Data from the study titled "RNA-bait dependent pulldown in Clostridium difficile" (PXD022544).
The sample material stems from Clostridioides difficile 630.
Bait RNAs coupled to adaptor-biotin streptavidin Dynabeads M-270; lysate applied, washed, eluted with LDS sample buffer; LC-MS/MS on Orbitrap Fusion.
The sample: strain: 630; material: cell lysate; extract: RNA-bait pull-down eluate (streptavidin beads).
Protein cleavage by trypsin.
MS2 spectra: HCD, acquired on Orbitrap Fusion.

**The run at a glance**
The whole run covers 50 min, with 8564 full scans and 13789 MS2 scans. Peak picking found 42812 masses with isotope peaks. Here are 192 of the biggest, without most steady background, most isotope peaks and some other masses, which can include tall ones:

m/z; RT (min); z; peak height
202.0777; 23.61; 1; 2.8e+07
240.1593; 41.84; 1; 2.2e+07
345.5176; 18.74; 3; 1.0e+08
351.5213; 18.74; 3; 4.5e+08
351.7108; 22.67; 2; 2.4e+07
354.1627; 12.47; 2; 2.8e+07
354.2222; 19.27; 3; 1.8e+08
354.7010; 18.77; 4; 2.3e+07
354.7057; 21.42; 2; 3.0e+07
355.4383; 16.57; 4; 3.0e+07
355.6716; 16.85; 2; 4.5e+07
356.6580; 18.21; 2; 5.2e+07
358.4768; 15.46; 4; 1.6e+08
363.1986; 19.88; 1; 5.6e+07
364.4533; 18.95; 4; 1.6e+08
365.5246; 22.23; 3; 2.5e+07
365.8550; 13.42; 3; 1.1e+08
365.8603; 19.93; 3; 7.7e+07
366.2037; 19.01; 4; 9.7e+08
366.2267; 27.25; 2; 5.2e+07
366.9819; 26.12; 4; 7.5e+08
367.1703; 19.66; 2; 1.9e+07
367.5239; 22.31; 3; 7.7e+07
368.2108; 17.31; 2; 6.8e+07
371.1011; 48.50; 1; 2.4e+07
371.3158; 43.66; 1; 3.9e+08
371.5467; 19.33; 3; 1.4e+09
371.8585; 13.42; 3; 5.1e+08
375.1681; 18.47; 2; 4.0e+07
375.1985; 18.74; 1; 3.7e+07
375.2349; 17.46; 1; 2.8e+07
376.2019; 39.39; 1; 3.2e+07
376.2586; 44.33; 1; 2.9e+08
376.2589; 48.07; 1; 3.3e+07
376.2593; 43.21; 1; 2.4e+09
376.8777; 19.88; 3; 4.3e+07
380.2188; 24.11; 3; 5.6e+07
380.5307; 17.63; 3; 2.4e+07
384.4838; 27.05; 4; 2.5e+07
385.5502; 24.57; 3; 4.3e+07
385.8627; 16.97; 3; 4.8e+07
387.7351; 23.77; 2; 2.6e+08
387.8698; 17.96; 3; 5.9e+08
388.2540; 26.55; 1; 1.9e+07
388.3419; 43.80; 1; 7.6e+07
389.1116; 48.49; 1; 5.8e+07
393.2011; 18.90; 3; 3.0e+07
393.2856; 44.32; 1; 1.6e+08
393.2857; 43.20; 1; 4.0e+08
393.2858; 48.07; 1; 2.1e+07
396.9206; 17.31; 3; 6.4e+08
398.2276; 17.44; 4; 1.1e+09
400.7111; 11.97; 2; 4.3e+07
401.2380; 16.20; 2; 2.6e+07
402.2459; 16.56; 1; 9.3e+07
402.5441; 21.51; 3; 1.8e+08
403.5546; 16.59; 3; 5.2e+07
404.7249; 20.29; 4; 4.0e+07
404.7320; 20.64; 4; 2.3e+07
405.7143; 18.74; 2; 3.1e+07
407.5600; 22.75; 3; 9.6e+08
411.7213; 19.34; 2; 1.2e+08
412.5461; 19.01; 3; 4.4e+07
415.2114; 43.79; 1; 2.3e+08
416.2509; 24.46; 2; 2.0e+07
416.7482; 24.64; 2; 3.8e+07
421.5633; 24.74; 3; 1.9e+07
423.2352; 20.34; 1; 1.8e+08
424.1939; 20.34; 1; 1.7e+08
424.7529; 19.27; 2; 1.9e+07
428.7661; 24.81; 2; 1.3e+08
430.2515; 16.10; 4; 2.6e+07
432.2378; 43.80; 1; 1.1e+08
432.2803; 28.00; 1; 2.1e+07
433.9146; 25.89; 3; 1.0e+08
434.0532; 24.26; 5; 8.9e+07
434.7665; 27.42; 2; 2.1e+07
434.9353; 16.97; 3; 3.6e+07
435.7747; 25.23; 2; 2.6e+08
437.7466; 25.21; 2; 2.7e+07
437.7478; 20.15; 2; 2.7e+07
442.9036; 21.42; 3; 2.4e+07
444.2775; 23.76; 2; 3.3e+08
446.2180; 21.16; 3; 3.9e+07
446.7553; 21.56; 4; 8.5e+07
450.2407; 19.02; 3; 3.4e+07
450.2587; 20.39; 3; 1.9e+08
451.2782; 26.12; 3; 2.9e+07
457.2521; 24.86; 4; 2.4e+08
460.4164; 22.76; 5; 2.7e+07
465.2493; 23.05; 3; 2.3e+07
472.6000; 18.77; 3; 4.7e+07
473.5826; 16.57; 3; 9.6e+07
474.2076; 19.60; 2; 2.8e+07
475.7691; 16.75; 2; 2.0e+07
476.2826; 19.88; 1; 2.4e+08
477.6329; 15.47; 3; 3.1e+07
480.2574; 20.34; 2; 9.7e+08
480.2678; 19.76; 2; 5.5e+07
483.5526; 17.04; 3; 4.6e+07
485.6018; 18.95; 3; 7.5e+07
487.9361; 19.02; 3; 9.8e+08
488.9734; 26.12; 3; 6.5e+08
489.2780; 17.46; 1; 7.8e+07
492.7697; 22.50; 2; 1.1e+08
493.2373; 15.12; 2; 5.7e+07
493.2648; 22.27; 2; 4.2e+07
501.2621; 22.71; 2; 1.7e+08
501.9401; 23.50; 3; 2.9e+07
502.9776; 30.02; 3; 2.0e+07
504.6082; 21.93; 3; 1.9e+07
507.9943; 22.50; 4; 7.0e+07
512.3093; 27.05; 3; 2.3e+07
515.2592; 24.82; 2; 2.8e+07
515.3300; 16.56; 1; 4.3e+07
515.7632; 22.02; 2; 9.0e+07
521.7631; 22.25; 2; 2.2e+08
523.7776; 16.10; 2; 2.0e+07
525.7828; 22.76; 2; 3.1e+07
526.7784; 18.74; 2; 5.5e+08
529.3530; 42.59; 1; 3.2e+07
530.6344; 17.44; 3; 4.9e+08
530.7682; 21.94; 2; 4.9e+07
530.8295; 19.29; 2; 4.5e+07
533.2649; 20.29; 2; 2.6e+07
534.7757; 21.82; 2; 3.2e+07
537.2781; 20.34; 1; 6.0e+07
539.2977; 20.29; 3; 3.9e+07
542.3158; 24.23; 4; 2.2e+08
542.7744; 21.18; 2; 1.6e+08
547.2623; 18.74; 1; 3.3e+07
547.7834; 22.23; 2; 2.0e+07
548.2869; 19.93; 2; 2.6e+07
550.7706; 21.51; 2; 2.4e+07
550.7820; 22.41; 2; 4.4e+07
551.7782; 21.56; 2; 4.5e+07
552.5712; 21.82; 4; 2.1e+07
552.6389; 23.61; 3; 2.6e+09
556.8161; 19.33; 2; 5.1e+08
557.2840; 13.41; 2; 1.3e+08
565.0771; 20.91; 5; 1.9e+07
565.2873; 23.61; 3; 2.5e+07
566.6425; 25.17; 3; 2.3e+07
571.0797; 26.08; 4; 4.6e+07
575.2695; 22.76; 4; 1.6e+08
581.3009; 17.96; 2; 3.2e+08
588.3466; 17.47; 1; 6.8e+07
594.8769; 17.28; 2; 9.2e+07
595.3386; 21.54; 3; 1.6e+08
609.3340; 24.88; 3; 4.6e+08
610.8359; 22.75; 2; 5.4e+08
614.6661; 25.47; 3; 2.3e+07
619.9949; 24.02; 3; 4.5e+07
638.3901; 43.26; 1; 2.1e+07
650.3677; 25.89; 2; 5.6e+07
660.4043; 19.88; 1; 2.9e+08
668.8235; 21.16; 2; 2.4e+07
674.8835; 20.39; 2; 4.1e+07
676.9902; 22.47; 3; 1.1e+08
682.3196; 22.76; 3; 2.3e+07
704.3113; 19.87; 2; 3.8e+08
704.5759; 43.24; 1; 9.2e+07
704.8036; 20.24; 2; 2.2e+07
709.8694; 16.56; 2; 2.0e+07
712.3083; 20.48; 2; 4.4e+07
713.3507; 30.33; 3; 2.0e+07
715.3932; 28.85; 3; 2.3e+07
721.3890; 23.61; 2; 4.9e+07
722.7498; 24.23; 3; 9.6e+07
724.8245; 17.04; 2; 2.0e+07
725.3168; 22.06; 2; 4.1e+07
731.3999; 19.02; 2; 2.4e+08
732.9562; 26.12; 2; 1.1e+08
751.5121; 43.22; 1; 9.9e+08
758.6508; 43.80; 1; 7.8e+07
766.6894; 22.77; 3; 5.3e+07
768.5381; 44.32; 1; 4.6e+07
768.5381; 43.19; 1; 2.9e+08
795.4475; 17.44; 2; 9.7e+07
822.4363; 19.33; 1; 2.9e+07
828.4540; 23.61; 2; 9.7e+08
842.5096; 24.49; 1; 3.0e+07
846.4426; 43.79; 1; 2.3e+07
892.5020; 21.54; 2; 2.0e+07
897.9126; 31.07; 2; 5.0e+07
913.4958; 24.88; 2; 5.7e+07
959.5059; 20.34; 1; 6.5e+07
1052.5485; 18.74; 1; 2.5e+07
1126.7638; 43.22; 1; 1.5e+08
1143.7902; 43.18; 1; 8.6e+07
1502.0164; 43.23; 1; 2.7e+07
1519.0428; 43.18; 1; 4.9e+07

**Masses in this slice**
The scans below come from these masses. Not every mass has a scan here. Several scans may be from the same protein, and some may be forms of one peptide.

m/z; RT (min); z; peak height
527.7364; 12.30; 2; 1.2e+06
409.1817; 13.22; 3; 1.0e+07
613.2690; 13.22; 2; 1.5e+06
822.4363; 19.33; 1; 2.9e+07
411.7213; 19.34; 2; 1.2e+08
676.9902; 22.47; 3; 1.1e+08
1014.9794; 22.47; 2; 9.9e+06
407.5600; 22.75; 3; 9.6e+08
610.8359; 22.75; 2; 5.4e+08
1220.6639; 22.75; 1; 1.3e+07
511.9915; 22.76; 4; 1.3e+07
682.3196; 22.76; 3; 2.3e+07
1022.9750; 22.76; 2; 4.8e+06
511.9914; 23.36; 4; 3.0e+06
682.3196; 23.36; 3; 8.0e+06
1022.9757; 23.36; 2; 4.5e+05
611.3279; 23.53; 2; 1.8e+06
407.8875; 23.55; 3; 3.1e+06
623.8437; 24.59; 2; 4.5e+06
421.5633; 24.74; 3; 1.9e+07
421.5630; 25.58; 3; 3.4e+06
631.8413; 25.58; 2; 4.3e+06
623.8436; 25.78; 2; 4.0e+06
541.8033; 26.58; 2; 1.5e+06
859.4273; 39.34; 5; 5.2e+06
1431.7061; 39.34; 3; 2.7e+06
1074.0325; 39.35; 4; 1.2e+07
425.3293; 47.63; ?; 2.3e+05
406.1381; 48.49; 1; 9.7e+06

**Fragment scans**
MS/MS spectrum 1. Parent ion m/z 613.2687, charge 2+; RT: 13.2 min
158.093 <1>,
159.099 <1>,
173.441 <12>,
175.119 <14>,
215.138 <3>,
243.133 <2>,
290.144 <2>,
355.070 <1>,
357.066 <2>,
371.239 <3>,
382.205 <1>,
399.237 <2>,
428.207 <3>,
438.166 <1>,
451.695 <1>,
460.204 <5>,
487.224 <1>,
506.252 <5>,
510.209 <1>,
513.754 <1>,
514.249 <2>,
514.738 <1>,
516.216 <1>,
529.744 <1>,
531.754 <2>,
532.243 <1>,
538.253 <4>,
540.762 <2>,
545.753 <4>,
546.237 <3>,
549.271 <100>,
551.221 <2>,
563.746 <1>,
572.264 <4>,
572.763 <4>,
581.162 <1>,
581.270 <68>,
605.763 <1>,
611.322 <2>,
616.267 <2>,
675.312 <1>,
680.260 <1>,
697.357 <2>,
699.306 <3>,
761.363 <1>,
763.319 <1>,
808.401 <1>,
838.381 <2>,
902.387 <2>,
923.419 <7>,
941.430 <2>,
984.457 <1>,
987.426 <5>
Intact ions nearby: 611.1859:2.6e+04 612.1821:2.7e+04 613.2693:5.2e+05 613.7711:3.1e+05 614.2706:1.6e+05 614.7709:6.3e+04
What each peak is:
y1 +R 175.119
y2 +D 290.144
y4 +NM[+15.9949] 551.221
y5 +E 680.260
b2 +LE 243.133
b3 +R 399.237
b5 +M[+15.9949]E 675.312
y1-NH3 158.093
y4-CH4SO 487.224
y5-CH4SO 616.267
b3-NH3 382.205
a2 215.138
a3 371.239
prec-CH4SO^2+ 581.270
Top hit: LERM[+15.9949]ENM[+15.9949]DR
Confidence: 90%

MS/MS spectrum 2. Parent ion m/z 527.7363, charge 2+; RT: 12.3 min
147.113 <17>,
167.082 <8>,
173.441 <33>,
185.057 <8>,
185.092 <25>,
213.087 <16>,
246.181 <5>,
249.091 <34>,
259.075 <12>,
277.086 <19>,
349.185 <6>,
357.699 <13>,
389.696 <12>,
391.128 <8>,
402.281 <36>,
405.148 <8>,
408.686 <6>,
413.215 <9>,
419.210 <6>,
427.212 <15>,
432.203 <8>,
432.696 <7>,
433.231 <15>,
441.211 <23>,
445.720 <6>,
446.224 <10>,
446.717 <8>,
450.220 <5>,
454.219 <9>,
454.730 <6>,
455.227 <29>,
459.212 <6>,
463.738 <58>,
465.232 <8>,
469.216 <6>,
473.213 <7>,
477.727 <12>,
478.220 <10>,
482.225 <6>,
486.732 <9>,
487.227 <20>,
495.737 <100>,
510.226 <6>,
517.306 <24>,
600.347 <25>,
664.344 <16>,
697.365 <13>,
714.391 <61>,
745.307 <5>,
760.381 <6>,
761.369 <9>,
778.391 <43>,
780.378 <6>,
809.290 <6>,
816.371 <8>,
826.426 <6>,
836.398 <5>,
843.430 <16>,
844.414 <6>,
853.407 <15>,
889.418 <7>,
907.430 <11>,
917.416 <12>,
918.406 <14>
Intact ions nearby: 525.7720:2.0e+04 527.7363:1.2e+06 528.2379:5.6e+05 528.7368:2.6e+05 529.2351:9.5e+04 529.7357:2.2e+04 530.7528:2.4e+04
What each peak is:
y1 +K 147.113
y2 +V 246.181
y3 +R 402.281
y4 +D 517.306
y5 +M[+15.9949] 664.344
y6 +N 778.391
y6^2+ 389.696
y7 +E 907.430
y7^2+ 454.219
b2 +M[+15.9949]E 277.086
b3 +N 391.128
b6 +M[+15.9949]DR 809.290
b6^2+ 405.148
y5-CH4SO 600.347
y6-CH4SO 714.391
y6-H2O 760.381
y6-CH4SO^2+ 357.699
y7-CH4SO 843.430
y7-H2O 889.418
b2-CH4SO 213.087
b2-H2O 259.075
a2 249.091
prec-CH4SO^2+ 495.737
Top hit: M[+15.9949]ENM[+15.9949]DRVK
Confidence: 99%

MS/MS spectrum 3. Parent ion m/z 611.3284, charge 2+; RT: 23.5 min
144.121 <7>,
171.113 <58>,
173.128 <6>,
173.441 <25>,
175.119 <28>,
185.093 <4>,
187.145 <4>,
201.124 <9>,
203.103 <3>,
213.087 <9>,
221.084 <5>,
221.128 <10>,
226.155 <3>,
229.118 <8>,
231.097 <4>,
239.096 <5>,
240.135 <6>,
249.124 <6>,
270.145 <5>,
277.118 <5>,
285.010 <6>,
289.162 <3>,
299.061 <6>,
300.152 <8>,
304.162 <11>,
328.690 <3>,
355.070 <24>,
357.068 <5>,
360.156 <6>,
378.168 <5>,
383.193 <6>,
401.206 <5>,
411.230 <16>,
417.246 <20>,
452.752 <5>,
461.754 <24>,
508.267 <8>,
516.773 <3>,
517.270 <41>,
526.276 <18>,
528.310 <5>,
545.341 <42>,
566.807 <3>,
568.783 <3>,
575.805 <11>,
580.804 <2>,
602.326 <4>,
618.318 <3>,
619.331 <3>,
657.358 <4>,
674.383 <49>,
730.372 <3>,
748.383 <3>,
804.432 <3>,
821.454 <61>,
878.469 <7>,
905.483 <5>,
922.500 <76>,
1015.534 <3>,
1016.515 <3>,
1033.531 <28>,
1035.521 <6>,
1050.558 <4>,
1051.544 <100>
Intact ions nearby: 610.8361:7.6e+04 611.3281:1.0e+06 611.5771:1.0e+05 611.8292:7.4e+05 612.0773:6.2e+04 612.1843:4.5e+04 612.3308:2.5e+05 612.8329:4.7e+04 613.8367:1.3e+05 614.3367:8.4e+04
What each peak is:
y1 +R 175.119
y2 +E 304.162
y3 +L 417.246
y4 +K 545.341
y5 +E 674.383
y6 +F 821.454
y6^2+ 411.230
y7 +T 922.500
y7^2+ 461.754
y8 +Q[+0.9840] 1051.544
y8^2+ 526.276
y9^2+ +V 575.805
b2 +AV 171.113
b3 +Q[+0.9840] 300.152
b4 +T 401.206
y4-NH3 528.310
y5-NH3 657.358
y5-H2O^2+ 328.690
y6-NH3 804.432
y7-H2O^2+ 452.752
y8-H2O 1033.531
y8-H2O^2+ 517.270
y9-H2O^2+ 566.807
b4-H2O 383.193
prec-H2O^2+ 602.326
internal VQ[+0.9840]-CO 201.124
internal Q[+0.9840]T-CO 203.103
internal Q[+0.9840]T-H2O 213.087
internal TF-CO 221.128
internal VQ[+0.9840] 229.118
internal Q[+0.9840]T 231.097
internal TF 249.124
internal FE 277.118
internal Q[+0.9840]TF-H2O 360.156
internal Q[+0.9840]TF 378.168
Top hit: AVQ[+0.9840]TFEKLER
Confidence: 99%

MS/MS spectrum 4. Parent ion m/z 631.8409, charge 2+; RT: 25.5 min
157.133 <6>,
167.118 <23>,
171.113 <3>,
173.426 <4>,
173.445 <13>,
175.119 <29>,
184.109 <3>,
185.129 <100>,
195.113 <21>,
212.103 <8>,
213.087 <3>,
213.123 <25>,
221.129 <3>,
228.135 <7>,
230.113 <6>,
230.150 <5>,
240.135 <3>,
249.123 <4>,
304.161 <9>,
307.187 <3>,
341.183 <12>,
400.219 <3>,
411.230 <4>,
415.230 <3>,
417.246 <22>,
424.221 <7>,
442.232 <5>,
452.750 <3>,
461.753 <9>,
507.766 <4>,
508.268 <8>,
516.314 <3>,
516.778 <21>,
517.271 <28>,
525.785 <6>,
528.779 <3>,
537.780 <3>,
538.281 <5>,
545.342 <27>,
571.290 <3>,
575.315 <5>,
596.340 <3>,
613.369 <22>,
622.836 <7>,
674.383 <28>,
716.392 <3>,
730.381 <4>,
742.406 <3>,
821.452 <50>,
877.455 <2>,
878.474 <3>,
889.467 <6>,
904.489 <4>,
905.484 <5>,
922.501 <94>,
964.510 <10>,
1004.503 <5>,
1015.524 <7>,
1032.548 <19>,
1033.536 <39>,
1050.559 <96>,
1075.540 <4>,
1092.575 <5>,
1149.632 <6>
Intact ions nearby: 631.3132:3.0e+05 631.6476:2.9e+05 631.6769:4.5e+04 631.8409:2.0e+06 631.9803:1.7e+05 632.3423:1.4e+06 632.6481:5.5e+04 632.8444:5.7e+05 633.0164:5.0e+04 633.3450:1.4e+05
Against scan 3, this peptide measures about 41.03 Da heavier. The peaks in common include scan 3's y2, y3, y4, y5, y6, y6^2+, y7 and y7^2+. Moved by the same mass: that scan's b3 to 341.183, b4 to 442.232.
What each peak is:
y1 +R 175.119
y2 +E 304.161
y3 +L 417.246
y4 +K 545.342
y5 +E 674.383
y6 +F 821.452
y6^2+ 411.230
y7 +T 922.501
y7^2+ 461.753
y8 +Q 1050.559
y8^2+ 525.785
y9 +V 1149.632
y9^2+ 575.315
b2 +[+42.0106]-AV 213.123
b3 +Q 341.183
b4 +T 442.232
y3-NH3 400.219
y7-H2O 904.489
y7-H2O^2+ 452.750
y8-H2O 1032.548
y8-NH3 1033.536
y8-H2O^2+ 516.778
y8-NH3^2+ 517.271
b2-H2O 195.113
b4-H2O 424.221
b5-H2O 571.290
a2 185.129
prec-H2O^2+ 622.836
internal QT-H2O 212.103
internal TF-CO 221.129
internal VQ 228.135
internal QT 230.113
internal TF 249.123
Top hit: [+42.0106]-AVQTFEKLER
Confidence: 85%

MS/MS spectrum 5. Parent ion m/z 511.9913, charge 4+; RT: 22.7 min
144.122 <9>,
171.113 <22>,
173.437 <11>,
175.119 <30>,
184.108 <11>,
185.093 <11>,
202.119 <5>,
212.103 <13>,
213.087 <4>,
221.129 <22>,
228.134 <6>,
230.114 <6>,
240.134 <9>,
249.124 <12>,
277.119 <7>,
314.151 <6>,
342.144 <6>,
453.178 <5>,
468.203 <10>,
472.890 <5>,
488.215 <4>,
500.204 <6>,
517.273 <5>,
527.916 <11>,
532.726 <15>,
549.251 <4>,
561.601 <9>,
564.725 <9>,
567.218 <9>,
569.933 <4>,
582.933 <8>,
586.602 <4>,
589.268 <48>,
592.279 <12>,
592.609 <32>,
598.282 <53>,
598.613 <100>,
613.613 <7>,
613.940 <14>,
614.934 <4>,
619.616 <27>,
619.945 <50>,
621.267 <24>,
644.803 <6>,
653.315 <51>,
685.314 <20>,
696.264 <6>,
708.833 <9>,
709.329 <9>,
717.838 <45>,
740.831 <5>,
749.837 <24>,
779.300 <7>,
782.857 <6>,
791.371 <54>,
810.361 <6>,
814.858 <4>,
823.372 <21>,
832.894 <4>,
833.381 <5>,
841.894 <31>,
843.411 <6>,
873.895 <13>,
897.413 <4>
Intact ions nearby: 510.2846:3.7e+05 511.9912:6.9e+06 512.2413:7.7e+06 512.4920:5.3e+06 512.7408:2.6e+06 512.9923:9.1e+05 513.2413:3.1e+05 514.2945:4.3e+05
What each peak is:
y1 +R 175.119
y3 +M[+31.9898]D 453.178
y4 +N 567.218
y5 +E 696.264
y7^2+ +RM[+15.9949] 500.204
y8^2+ +E 564.725
y9^2+ +L 621.267
y10^2+ +K 685.314
y11^2+ +E 749.837
y12^2+ +F 823.372
y12^3+ 549.251
y13^2+ +T 873.895
y13^3+ 582.933
b2 +AV 171.113
y6-CH4SO 779.300
y7-CH4SO^2+ 468.203
y8-CH4SO^2+ 532.726
y9-CH4SO^2+ 589.268
y10-CH4SO^2+ 653.315
y11-CH4SO^2+ 717.838
y11-H2O^2+ 740.831
y12-CH4SO^2+ 791.371
y12-NH3^2+ 814.858
y13-CH4SO^2+ 841.894
Top hit: AVQTFEKLERM[+15.9949]ENM[+31.9898]DR
Confidence: 90%

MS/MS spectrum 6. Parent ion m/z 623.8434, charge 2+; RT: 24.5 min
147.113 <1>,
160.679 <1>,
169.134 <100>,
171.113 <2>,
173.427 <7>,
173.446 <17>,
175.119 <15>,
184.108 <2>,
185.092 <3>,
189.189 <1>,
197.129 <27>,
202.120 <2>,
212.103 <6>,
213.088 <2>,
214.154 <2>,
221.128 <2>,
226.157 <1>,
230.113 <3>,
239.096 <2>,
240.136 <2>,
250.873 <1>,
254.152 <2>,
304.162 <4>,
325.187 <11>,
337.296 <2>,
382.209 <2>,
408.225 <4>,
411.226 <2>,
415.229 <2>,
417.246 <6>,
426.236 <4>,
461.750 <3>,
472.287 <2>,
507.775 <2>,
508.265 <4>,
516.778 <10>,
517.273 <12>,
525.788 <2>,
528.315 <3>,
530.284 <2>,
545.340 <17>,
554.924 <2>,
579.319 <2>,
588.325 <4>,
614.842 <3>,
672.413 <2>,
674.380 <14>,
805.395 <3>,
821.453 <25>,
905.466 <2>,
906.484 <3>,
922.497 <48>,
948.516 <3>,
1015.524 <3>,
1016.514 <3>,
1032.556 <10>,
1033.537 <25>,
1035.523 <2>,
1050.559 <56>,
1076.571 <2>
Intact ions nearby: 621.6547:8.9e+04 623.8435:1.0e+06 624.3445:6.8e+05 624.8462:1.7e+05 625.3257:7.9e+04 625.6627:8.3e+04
What each peak is:
y1 +R 175.119
y2 +E 304.162
y3 +L 417.246
y4 +K 545.340
y5 +E 674.380
y6 +F 821.453
y6^2+ 411.226
y7 +T 922.497
y7^2+ 461.750
y8 +Q 1050.559
y8^2+ 525.788
b2 +[+26.0157]-AV 197.129
b3 +Q 325.187
b4 +T 426.236
y4-NH3 528.315
y7-NH3 905.466
y8-H2O 1032.556
y8-NH3 1033.537
y8-H2O^2+ 516.778
y8-NH3^2+ 517.273
b4-H2O 408.225
a2 169.134
prec-H2O^2+ 614.842
internal QT-CO 202.120
internal QT-H2O 212.103
internal QT 230.113
Top hit: [+26.0157]-AVQTFEKLER
Confidence: 40%

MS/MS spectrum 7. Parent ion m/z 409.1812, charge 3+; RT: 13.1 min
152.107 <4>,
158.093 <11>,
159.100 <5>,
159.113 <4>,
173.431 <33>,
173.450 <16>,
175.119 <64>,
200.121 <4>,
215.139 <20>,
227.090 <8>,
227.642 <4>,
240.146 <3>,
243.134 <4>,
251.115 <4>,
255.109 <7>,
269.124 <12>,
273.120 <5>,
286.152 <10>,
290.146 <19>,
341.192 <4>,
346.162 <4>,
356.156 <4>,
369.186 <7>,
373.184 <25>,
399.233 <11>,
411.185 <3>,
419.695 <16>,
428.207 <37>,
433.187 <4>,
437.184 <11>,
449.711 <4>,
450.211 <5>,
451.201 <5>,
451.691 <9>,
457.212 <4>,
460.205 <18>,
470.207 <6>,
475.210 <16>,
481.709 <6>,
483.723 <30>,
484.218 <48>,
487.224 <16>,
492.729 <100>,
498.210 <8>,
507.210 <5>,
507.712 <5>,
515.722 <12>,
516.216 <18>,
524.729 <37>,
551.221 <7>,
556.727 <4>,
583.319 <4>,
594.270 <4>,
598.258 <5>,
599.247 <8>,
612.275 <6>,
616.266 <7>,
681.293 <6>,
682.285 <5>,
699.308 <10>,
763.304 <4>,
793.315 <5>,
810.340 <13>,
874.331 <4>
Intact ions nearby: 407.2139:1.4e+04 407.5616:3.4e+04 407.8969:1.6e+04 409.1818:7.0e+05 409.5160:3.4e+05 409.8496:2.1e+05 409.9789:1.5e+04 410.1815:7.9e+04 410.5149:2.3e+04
Same neutral mass as scan 1, in a different charge state and at about the same time. The peaks in common include scan 1's b2, b3, y1, y2 and y4.
What each peak is:
y1 +R 175.119
y2 +D 290.146
y3 +M[+15.9949] 437.184
y4 +N 551.221
y8^2+ 556.727
b2 +LE 243.134
b3 +R 399.233
b3^2+ 200.121
y1-NH3 158.093
y2-NH3 273.120
y3-CH4SO 373.184
y4-CH4SO 487.224
y5-CH4SO 616.266
y6-CH4SO 763.304
y8-CH4SO^2+ 524.729
a2 215.139
Top hit: LERM[+15.9949]ENM[+15.9949]DR
Confidence: 99%

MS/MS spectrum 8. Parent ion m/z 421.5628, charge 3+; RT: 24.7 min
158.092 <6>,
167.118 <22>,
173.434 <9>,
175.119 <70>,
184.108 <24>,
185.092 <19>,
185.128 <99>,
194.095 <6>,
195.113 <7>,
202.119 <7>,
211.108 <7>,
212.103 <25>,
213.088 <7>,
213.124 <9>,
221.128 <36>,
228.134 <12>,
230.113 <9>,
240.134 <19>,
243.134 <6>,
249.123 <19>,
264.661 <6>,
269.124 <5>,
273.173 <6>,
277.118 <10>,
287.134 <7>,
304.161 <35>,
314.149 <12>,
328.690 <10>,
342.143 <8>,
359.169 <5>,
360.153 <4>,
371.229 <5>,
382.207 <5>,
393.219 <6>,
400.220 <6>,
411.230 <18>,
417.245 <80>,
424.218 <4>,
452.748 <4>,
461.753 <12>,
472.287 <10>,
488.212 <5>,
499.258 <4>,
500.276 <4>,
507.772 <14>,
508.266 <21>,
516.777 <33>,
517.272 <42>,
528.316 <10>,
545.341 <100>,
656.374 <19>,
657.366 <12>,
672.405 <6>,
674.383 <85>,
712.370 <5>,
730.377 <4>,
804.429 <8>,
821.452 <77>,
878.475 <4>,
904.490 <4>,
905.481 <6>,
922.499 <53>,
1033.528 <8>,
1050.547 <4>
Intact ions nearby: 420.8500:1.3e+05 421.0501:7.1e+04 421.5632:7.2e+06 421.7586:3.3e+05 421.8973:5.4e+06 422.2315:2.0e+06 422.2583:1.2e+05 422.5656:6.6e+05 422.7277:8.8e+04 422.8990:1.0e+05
The same neutral mass as scan 4, at another charge. Recurring here: that scan's y2, y3, y4, y5, y6, y6^2+, y7 and y7^2+.
What each peak is:
y1 +R 175.119
y2 +E 304.161
y3 +L 417.245
y4 +K 545.341
y4^2+ 273.173
y5 +E 674.383
y6 +F 821.452
y6^2+ 411.230
y7 +T 922.499
y7^2+ 461.753
b2 +[+42.0106]-AV 213.124
y1-NH3 158.092
y2-NH3 287.134
y3-NH3 400.220
y4-NH3 528.316
y4-NH3^2+ 264.661
y5-H2O 656.374
y5-H2O^2+ 328.690
y6-NH3 804.429
y7-H2O 904.490
y7-NH3 905.481
y7-H2O^2+ 452.748
y8-NH3 1033.528
y8-H2O^2+ 516.777
y8-NH3^2+ 517.272
b2-H2O 195.113
b4-H2O 424.218
a2 185.128
internal QT-CO 202.119
internal QT-H2O 212.103
internal TF-CO 221.128
internal VQ 228.134
internal QT 230.113
internal LE 243.134
internal TF 249.123
internal FE 277.118
internal EKL 371.229
Top hit: [+42.0106]-AVQTFEKLER
Confidence: 90%

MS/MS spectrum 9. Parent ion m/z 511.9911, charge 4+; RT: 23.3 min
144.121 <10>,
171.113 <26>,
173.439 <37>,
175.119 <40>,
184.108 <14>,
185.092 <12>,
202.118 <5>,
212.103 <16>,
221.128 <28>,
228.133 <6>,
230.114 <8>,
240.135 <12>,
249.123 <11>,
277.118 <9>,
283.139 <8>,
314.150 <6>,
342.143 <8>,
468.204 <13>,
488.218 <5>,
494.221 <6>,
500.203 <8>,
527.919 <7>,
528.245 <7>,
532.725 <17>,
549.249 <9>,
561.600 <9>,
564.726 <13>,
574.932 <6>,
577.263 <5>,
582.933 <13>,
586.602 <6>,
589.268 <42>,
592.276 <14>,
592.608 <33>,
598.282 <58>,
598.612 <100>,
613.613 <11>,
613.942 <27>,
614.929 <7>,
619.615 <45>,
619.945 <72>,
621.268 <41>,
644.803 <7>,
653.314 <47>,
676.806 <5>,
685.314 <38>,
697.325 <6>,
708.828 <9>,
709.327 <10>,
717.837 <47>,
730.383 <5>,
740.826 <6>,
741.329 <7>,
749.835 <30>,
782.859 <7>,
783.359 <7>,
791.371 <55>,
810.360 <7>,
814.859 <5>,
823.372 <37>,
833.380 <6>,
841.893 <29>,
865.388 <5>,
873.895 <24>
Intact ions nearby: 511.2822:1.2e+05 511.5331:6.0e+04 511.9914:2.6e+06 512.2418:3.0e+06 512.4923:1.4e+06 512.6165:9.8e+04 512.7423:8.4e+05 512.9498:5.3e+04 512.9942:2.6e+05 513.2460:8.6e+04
Same precursor as scan 5. A modification may sit on another residue here, which would move the fragments between the two sites. The peaks in common include that scan's y8^2+, y9^2+, y10^2+, y11^2+, y12^2+, y12^3+, y13^2+ and y13^3+.
What each peak is:
y1 +R 175.119
y7^2+ 500.203
y8^2+ +E 564.726
y9^2+ +L 621.268
y10^2+ +K 685.314
y11^2+ +E 749.835
y12^2+ +F 823.372
y12^3+ 549.249
y13^2+ +T 873.895
y13^3+ 582.933
b2 +AV 171.113
y7-CH4SO^2+ 468.204
y8-CH4SO^2+ 532.725
y9-CH4SO^2+ 589.268
y10-CH4SO^2+ 653.314
y10-NH3^2+ 676.806
y11-CH4SO^2+ 717.837
y11-H2O^2+ 740.826
y11-NH3^2+ 741.329
y12-CH4SO^2+ 791.371
y12-NH3^2+ 814.859
y13-CH4SO^2+ 841.893
y13-NH3^2+ 865.388
Top hit: AVQTFEKLERM[+31.9898]ENM[+15.9949]DR
Confidence: 85%

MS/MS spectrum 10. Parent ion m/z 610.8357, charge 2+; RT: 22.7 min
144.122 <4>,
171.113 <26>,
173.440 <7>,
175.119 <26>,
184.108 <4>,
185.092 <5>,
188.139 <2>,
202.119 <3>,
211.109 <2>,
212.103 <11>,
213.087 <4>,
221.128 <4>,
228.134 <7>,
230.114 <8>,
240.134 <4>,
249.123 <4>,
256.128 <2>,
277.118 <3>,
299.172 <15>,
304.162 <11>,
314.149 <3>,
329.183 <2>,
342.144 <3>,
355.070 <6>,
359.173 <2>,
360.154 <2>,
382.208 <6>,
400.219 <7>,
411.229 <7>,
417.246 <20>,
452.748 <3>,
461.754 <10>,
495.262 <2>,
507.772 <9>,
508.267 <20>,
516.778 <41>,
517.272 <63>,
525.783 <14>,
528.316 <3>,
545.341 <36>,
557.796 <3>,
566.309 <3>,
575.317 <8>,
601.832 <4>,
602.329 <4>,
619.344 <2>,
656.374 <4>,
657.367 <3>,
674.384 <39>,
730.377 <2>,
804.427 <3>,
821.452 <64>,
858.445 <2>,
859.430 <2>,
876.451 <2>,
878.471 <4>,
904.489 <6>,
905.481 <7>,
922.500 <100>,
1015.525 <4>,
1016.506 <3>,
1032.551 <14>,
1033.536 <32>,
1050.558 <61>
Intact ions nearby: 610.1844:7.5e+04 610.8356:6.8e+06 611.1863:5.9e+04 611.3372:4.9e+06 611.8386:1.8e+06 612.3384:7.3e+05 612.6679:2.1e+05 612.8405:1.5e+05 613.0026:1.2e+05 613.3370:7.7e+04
Relative to scan 3, the neutral mass is about 0.99 Da lighter. The peaks in common include scan 3's y2, y3, y4, y5, y6, y6^2+, y7 and y7^2+. Shifted by that mass, divided by the ion's charge: scan 3's b3 to 299.172, b4 to 400.219, y8 to 1050.558, y8^2+ to 525.783, y9^2+ to 575.317.
What each peak is:
y1 +R 175.119
y2 +E 304.162
y3 +L 417.246
y4 +K 545.341
y5 +E 674.384
y6 +F 821.452
y6^2+ 411.229
y7 +T 922.500
y7^2+ 461.754
y8 +Q 1050.558
y8^2+ 525.783
y9^2+ +V 575.317
b2 +AV 171.113
b3 +Q 299.172
b4 +T 400.219
b7 +FEK 804.427
y4-NH3 528.316
y5-H2O 656.374
y5-NH3^2+ 329.183
y7-H2O 904.489
y7-NH3 905.481
y7-H2O^2+ 452.748
y8-H2O 1032.551
y8-NH3 1033.536
y8-H2O^2+ 516.778
y8-NH3^2+ 517.272
y9-H2O^2+ 566.309
b4-H2O 382.208
prec-H2O^2+ 601.832
internal QT-CO 202.119
internal QT-H2O 212.103
internal TF-CO 221.128
internal VQ 228.134
internal QT 230.114
internal TF 249.123
internal FE 277.118
prec-H2O^2+ isotope 602.329
Top hit: AVQTFEKLER
Confidence: 99%

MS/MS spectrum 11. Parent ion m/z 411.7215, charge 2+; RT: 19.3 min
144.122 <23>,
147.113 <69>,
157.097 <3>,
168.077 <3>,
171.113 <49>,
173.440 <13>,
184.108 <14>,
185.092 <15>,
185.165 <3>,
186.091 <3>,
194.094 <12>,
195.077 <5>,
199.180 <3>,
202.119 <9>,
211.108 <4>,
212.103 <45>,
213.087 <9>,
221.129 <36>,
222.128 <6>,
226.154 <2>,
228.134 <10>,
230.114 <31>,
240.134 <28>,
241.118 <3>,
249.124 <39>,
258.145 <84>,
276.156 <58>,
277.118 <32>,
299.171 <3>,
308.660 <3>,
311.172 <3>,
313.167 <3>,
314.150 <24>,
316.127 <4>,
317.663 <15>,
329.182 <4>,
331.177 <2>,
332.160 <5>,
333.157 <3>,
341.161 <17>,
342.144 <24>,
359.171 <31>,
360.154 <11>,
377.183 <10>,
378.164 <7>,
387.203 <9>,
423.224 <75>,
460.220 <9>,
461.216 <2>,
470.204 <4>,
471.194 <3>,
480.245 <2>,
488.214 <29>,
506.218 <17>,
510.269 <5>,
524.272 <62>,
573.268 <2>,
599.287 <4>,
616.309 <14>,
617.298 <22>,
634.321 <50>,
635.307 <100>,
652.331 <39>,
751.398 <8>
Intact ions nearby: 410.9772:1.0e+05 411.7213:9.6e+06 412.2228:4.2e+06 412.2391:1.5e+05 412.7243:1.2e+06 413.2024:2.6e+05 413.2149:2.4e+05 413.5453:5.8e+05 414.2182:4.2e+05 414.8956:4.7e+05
Compared with scan 10, the neutral mass is about 398.23 Da lighter. Recurring here: that scan's b2 and b3. Moved by the same mass: that scan's y4 to 147.113 (y1 here), y5 to 276.156 (y2 here), y6 to 423.224 (y3 here), y7 to 524.272 (y4 here), y8 to 652.331 (y5 here).
What each peak is:
y1 +K 147.113
y2 +E 276.156
y3 +F 423.224
y4 +T 524.272
y5 +Q 652.331
y6 +V 751.398
b2 +AV 171.113
b3 +Q 299.171
y2-H2O 258.145
y5-H2O 634.321
y5-NH3 635.307
y5-H2O^2+ 317.663
internal QT-CO 202.119
internal QT-H2O 212.103
internal TF-CO 221.129
internal VQ 228.134
internal QT 230.114
internal TF 249.124
internal FE 277.118
internal VQT-H2O 311.172
internal VQT 329.182
internal QTF-H2O 359.171
internal TFE-H2O 360.154
internal QTF 377.183
internal TFE 378.164
Top hit: AVQTFEK
Confidence: 99%

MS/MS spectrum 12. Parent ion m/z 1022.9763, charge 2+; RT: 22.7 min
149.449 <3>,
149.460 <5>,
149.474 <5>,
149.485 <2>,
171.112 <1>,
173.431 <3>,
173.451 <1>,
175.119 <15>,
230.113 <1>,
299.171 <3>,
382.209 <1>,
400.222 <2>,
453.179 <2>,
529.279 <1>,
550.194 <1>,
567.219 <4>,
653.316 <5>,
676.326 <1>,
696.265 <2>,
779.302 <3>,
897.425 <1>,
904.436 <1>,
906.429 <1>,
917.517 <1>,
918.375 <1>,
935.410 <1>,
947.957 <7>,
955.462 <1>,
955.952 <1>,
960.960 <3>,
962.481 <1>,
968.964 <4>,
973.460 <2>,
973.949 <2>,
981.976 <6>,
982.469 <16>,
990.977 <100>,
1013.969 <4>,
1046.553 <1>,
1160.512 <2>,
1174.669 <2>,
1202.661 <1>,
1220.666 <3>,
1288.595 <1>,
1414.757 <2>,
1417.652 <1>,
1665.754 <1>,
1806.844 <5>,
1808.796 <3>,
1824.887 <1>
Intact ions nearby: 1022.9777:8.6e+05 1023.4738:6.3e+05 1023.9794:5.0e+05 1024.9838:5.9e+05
Same neutral mass as scan 5, at another charge and at about the same time. Recurring here: that scan's b2, y1, y3, y4 and y5.
What each peak is:
y1 +R 175.119
y3 +M[+31.9898]D 453.179
y4 +N 567.219
y5 +E 696.265
b2 +AV 171.112
b3 +Q 299.171
b4 +T 400.222
b6 +FE 676.326
b8 +KL 917.517
b9 +E 1046.553
b10 +R 1202.661
y4-NH3 550.194
y6-CH4SO 779.302
b4-H2O 382.209
b5-H2O 529.279
b15-CH4SO 1806.844
prec-CH4SO^2+ 990.977
prec-H2O^2+ 1013.969
Top hit: AVQTFEKLERM[+15.9949]ENM[+31.9898]DR
Confidence: 90%

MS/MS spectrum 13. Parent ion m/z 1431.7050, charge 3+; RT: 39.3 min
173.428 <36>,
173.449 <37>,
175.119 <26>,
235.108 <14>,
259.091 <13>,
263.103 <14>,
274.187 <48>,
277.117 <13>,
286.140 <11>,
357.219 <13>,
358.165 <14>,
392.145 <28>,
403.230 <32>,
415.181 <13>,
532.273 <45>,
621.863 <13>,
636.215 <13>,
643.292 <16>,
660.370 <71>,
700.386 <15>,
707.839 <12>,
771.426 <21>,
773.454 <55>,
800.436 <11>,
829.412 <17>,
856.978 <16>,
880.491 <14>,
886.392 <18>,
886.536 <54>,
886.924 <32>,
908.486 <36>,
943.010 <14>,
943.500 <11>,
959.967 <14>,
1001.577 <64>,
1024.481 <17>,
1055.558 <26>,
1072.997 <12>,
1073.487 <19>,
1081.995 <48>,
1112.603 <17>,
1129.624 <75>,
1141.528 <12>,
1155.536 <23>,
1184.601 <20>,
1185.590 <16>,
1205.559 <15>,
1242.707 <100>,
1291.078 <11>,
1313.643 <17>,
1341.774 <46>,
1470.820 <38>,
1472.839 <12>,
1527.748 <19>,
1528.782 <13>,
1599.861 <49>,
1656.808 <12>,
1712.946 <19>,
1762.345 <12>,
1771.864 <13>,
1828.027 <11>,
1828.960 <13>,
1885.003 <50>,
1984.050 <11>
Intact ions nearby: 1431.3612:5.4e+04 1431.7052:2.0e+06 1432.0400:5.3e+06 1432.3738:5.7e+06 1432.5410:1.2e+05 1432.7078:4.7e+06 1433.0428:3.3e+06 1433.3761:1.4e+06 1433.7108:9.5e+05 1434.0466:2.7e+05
What each peak is:
y1 +R 175.119
y2 +V 274.187
y3 +E 403.230
y4 +E 532.273
y5 +K 660.370
y6 +I 773.454
y7 +I 886.536
y8 +D 1001.577
y9 +Q 1129.624
y10 +L 1242.707
y10^2+ 621.863
y11 +V 1341.774
y12 +E 1470.820
y13 +E 1599.861
y13^2+ 800.436
y14 +I 1712.946
y14^2+ 856.978
y16 +GD 1885.003
y16^2+ 943.010
y17 +V 1984.050
b3 +VKE 357.219
b6 +ETL 700.386
b7 +A 771.426
b8 +H 908.486
b9 +F 1055.558
b10 +E 1184.601
b11 +E 1313.643
b12^2+ +T 707.839
b14 +LE 1656.808
b15 +D 1771.864
b16^2+ +F 959.967
b17^2+ +E 1024.481
b18^2+ +D 1081.995
b19^2+ +F 1155.536
b22^2+ +VGD 1291.078
y9-NH3 1112.603
b18-H2O^2+ 1072.997
b18-NH3^2+ 1073.487
a8 880.491
internal DF-CO 235.108
internal EE 259.091
internal DF 263.103
internal FE 277.117
internal GDI 286.140
internal LED 358.165
internal EDF 392.145
internal GDIE 415.181
Top hit: VKEETLAHFEETLEDFEDFVGDIEEVLQDIIKEEVR
Confidence: 99%

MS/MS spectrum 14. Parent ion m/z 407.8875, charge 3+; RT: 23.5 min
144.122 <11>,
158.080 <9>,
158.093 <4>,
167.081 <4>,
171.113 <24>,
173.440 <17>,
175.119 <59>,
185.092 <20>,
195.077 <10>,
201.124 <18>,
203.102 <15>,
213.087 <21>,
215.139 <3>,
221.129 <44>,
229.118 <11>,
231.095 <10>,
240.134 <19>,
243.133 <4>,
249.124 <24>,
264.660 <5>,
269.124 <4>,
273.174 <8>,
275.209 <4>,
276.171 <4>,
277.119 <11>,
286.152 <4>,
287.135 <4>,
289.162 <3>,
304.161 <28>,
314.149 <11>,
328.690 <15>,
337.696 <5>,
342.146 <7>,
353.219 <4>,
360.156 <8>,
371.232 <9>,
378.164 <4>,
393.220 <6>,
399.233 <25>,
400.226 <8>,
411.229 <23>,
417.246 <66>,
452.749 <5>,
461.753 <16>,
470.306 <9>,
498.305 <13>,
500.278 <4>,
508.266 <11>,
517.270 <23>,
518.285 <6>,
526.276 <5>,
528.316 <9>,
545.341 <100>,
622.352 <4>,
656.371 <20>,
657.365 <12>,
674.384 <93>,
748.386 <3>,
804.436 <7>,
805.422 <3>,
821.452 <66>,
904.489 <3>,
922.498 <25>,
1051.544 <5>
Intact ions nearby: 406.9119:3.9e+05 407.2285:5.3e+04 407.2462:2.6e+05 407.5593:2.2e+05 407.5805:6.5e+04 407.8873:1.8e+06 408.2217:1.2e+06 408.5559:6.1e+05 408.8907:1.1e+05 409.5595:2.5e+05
The same neutral mass as scan 3, in a different charge state and at about the same time. Shared peaks include that scan's y4, y5, y6, y6^2+, y7, y7^2+, y8 and y8^2+.
What each peak is:
y1 +R 175.119
y2 +E 304.161
y3 +L 417.246
y4 +K 545.341
y4^2+ 273.174
y5 +E 674.384
y5^2+ 337.696
y6 +F 821.452
y6^2+ 411.229
y7 +T 922.498
y7^2+ 461.753
y8 +Q[+0.9840] 1051.544
y8^2+ 526.276
b2 +AV 171.113
y1-NH3 158.093
y2-H2O 286.152
y2-NH3 287.135
y3-H2O 399.233
y4-NH3 528.316
y4-NH3^2+ 264.660
y5-H2O 656.371
y5-H2O^2+ 328.690
y7-H2O 904.489
y7-H2O^2+ 452.749
y8-H2O^2+ 517.270
internal VQ[+0.9840]-CO 201.124
internal LE-CO 215.139
internal TF-CO 221.129
internal VQ[+0.9840] 229.118
internal LE 243.133
internal TF 249.124
internal FE 277.119
internal EKL-H2O 353.219
internal Q[+0.9840]TF-H2O 360.156
internal EKL 371.232
internal Q[+0.9840]TF 378.164
Top hit: AVQ[+0.9840]TFEKLER
Confidence: 99%

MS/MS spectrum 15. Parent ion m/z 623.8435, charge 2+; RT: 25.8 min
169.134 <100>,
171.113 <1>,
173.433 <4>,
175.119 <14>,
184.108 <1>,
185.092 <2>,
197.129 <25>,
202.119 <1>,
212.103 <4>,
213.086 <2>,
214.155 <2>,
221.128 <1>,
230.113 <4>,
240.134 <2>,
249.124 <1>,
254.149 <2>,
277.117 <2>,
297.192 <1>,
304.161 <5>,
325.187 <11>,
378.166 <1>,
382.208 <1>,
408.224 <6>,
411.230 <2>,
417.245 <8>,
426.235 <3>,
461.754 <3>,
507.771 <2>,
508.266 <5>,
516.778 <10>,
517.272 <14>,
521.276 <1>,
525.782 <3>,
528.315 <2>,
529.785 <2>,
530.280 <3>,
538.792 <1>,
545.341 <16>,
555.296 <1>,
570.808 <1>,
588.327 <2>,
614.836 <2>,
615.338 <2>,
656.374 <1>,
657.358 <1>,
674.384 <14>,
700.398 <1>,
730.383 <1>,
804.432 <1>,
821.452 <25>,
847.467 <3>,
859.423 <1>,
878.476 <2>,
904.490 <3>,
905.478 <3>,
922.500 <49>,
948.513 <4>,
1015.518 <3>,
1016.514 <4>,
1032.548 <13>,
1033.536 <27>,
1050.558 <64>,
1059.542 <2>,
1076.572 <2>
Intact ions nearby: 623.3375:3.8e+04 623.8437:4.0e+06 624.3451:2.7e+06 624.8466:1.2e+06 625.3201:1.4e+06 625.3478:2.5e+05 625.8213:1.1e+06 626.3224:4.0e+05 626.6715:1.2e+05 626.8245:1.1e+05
Relative to scan 10, the neutral mass is about 26.02 Da heavier. The peaks in common include that scan's y4, y5, y6, y6^2+, y7, y7^2+, y8 and y8^2+. Moved by the same mass: scan 10's b2 to 197.129, b3 to 325.187, b4 to 426.235.
What each peak is:
y1 +R 175.119
y2 +E 304.161
y3 +L 417.245
y4 +K 545.341
y5 +E 674.384
y6 +F 821.452
y6^2+ 411.230
y7 +T 922.500
y7^2+ 461.754
y8 +Q 1050.558
y8^2+ 525.782
b2 +[+26.0157]-AV 197.129
b3 +Q 325.187
b4 +T 426.235
y4-NH3 528.315
y5-H2O 656.374
y5-NH3 657.358
y6-NH3 804.432
y7-H2O 904.490
y7-NH3 905.478
y8-H2O 1032.548
y8-NH3 1033.536
y8-H2O^2+ 516.778
y8-NH3^2+ 517.272
b4-H2O 408.224
b5-H2O 555.296
a2 169.134
a3 297.192
prec-H2O^2+ 614.836
internal QT-CO 202.119
internal QT-H2O 212.103
internal TF-CO 221.128
internal QT 230.113
internal TF 249.124
internal FE 277.117
internal TFE 378.166
prec-H2O^2+ isotope 615.338
Top hit: [+26.0157]-AVQTFEKLER
Confidence: 80%

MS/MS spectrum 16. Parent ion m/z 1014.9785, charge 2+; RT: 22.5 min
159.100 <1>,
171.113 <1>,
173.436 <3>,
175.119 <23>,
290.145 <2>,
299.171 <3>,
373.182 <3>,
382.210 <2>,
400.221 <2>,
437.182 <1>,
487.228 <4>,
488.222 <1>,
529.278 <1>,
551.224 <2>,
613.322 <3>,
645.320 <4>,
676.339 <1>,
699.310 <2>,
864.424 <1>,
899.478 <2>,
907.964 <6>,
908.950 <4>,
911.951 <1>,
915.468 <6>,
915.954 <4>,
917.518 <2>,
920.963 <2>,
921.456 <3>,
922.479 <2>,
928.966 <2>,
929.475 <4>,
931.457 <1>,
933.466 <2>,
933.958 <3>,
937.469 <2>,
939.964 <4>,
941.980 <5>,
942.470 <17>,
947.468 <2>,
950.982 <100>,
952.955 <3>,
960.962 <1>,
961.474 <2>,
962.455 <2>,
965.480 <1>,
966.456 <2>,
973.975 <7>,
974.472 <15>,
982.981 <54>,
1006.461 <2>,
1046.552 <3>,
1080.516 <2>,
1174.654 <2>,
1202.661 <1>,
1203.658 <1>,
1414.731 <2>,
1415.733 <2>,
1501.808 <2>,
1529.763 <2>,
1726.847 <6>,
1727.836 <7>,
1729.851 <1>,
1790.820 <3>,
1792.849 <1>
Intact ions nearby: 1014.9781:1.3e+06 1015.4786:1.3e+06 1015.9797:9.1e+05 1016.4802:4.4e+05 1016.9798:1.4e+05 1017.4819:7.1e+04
Relative to scan 5, the neutral mass is about 15.99 Da lighter. Shared peaks include that scan's b2 and y1. Moved by the same mass: scan 5's y3 to 437.182, y4 to 551.224.
What each peak is:
y1 +R 175.119
y2 +D 290.145
y3 +M[+15.9949] 437.182
y4 +N 551.224
b2 +AV 171.113
b3 +Q 299.171
b4 +T 400.221
b8 917.518
b9 +E 1046.552
b10 +R 1202.661
y3-CH4SO 373.182
y4-CH4SO 487.228
b4-H2O 382.210
b5-H2O 529.278
b12-CH4SO 1414.731
a10 1174.654
prec-CH4SO^2+ 982.981
prec-NH3^2+ 1006.461
b10 isotope 1203.658
b12-CH4SO isotope 1415.733
Top hit: AVQTFEKLERM[+15.9949]ENM[+15.9949]DR
Confidence: 90%

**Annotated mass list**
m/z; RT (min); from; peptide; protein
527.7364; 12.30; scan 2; M[+15.9949]ENM[+15.9949]DRVK; pnp
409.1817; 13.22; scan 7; LERM[+15.9949]ENM[+15.9949]DR; pnp
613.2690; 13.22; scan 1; LERM[+15.9949]ENM[+15.9949]DR; pnp
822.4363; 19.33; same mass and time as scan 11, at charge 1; AVQTFEK; pnp
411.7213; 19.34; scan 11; AVQTFEK; pnp
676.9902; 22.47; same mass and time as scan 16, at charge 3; AVQTFEKLERM[+15.9949]ENM[+15.9949]DR; pnp
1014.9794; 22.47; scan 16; AVQTFEKLERM[+15.9949]ENM[+15.9949]DR; pnp
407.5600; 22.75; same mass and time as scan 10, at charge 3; AVQTFEKLER; pnp
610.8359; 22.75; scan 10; AVQTFEKLER; pnp
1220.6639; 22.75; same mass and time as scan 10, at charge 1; AVQTFEKLER; pnp
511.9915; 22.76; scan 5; AVQTFEKLERM[+15.9949]ENM[+31.9898]DR; pnp
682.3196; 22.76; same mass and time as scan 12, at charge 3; AVQTFEKLERM[+15.9949]ENM[+31.9898]DR; pnp
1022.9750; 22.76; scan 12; AVQTFEKLERM[+15.9949]ENM[+31.9898]DR; pnp
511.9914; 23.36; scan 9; AVQTFEKLERM[+31.9898]ENM[+15.9949]DR; pnp
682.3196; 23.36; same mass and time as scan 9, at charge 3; AVQTFEKLERM[+31.9898]ENM[+15.9949]DR; pnp
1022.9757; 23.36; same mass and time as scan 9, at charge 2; AVQTFEKLERM[+31.9898]ENM[+15.9949]DR; pnp
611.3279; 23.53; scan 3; AVQ[+0.9840]TFEKLER; pnp
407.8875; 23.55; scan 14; AVQ[+0.9840]TFEKLER; pnp
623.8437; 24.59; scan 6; [+26.0157]-AVQTFEKLER (only a guess); pnp, if the peptide is right
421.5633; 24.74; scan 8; [+42.0106]-AVQTFEKLER; pnp
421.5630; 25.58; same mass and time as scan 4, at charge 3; [+42.0106]-AVQTFEKLER; pnp
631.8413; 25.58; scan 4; [+42.0106]-AVQTFEKLER; pnp
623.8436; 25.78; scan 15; [+26.0157]-AVQTFEKLER (uncertain); pnp, if the peptide is right
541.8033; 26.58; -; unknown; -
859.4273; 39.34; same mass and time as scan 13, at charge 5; VKEETLAHFEETLEDFEDFVGDIEEVLQDIIKEEVR; pnp
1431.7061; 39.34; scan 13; VKEETLAHFEETLEDFEDFVGDIEEVLQDIIKEEVR; pnp
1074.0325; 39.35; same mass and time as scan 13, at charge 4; VKEETLAHFEETLEDFEDFVGDIEEVLQDIIKEEVR; pnp
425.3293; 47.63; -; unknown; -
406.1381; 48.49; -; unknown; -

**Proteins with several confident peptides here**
- Scans 1, 2, 3, 4, 5, 7, 8, 9, 10, 11, 12, 13, 14 and 16: 6 peptides of Polyribonucleotide nucleotidyltransferase (pnp, Q18BI4). These scans cover residues 257-308 of its 703 residues. Scans 6 and 15 may belong here too.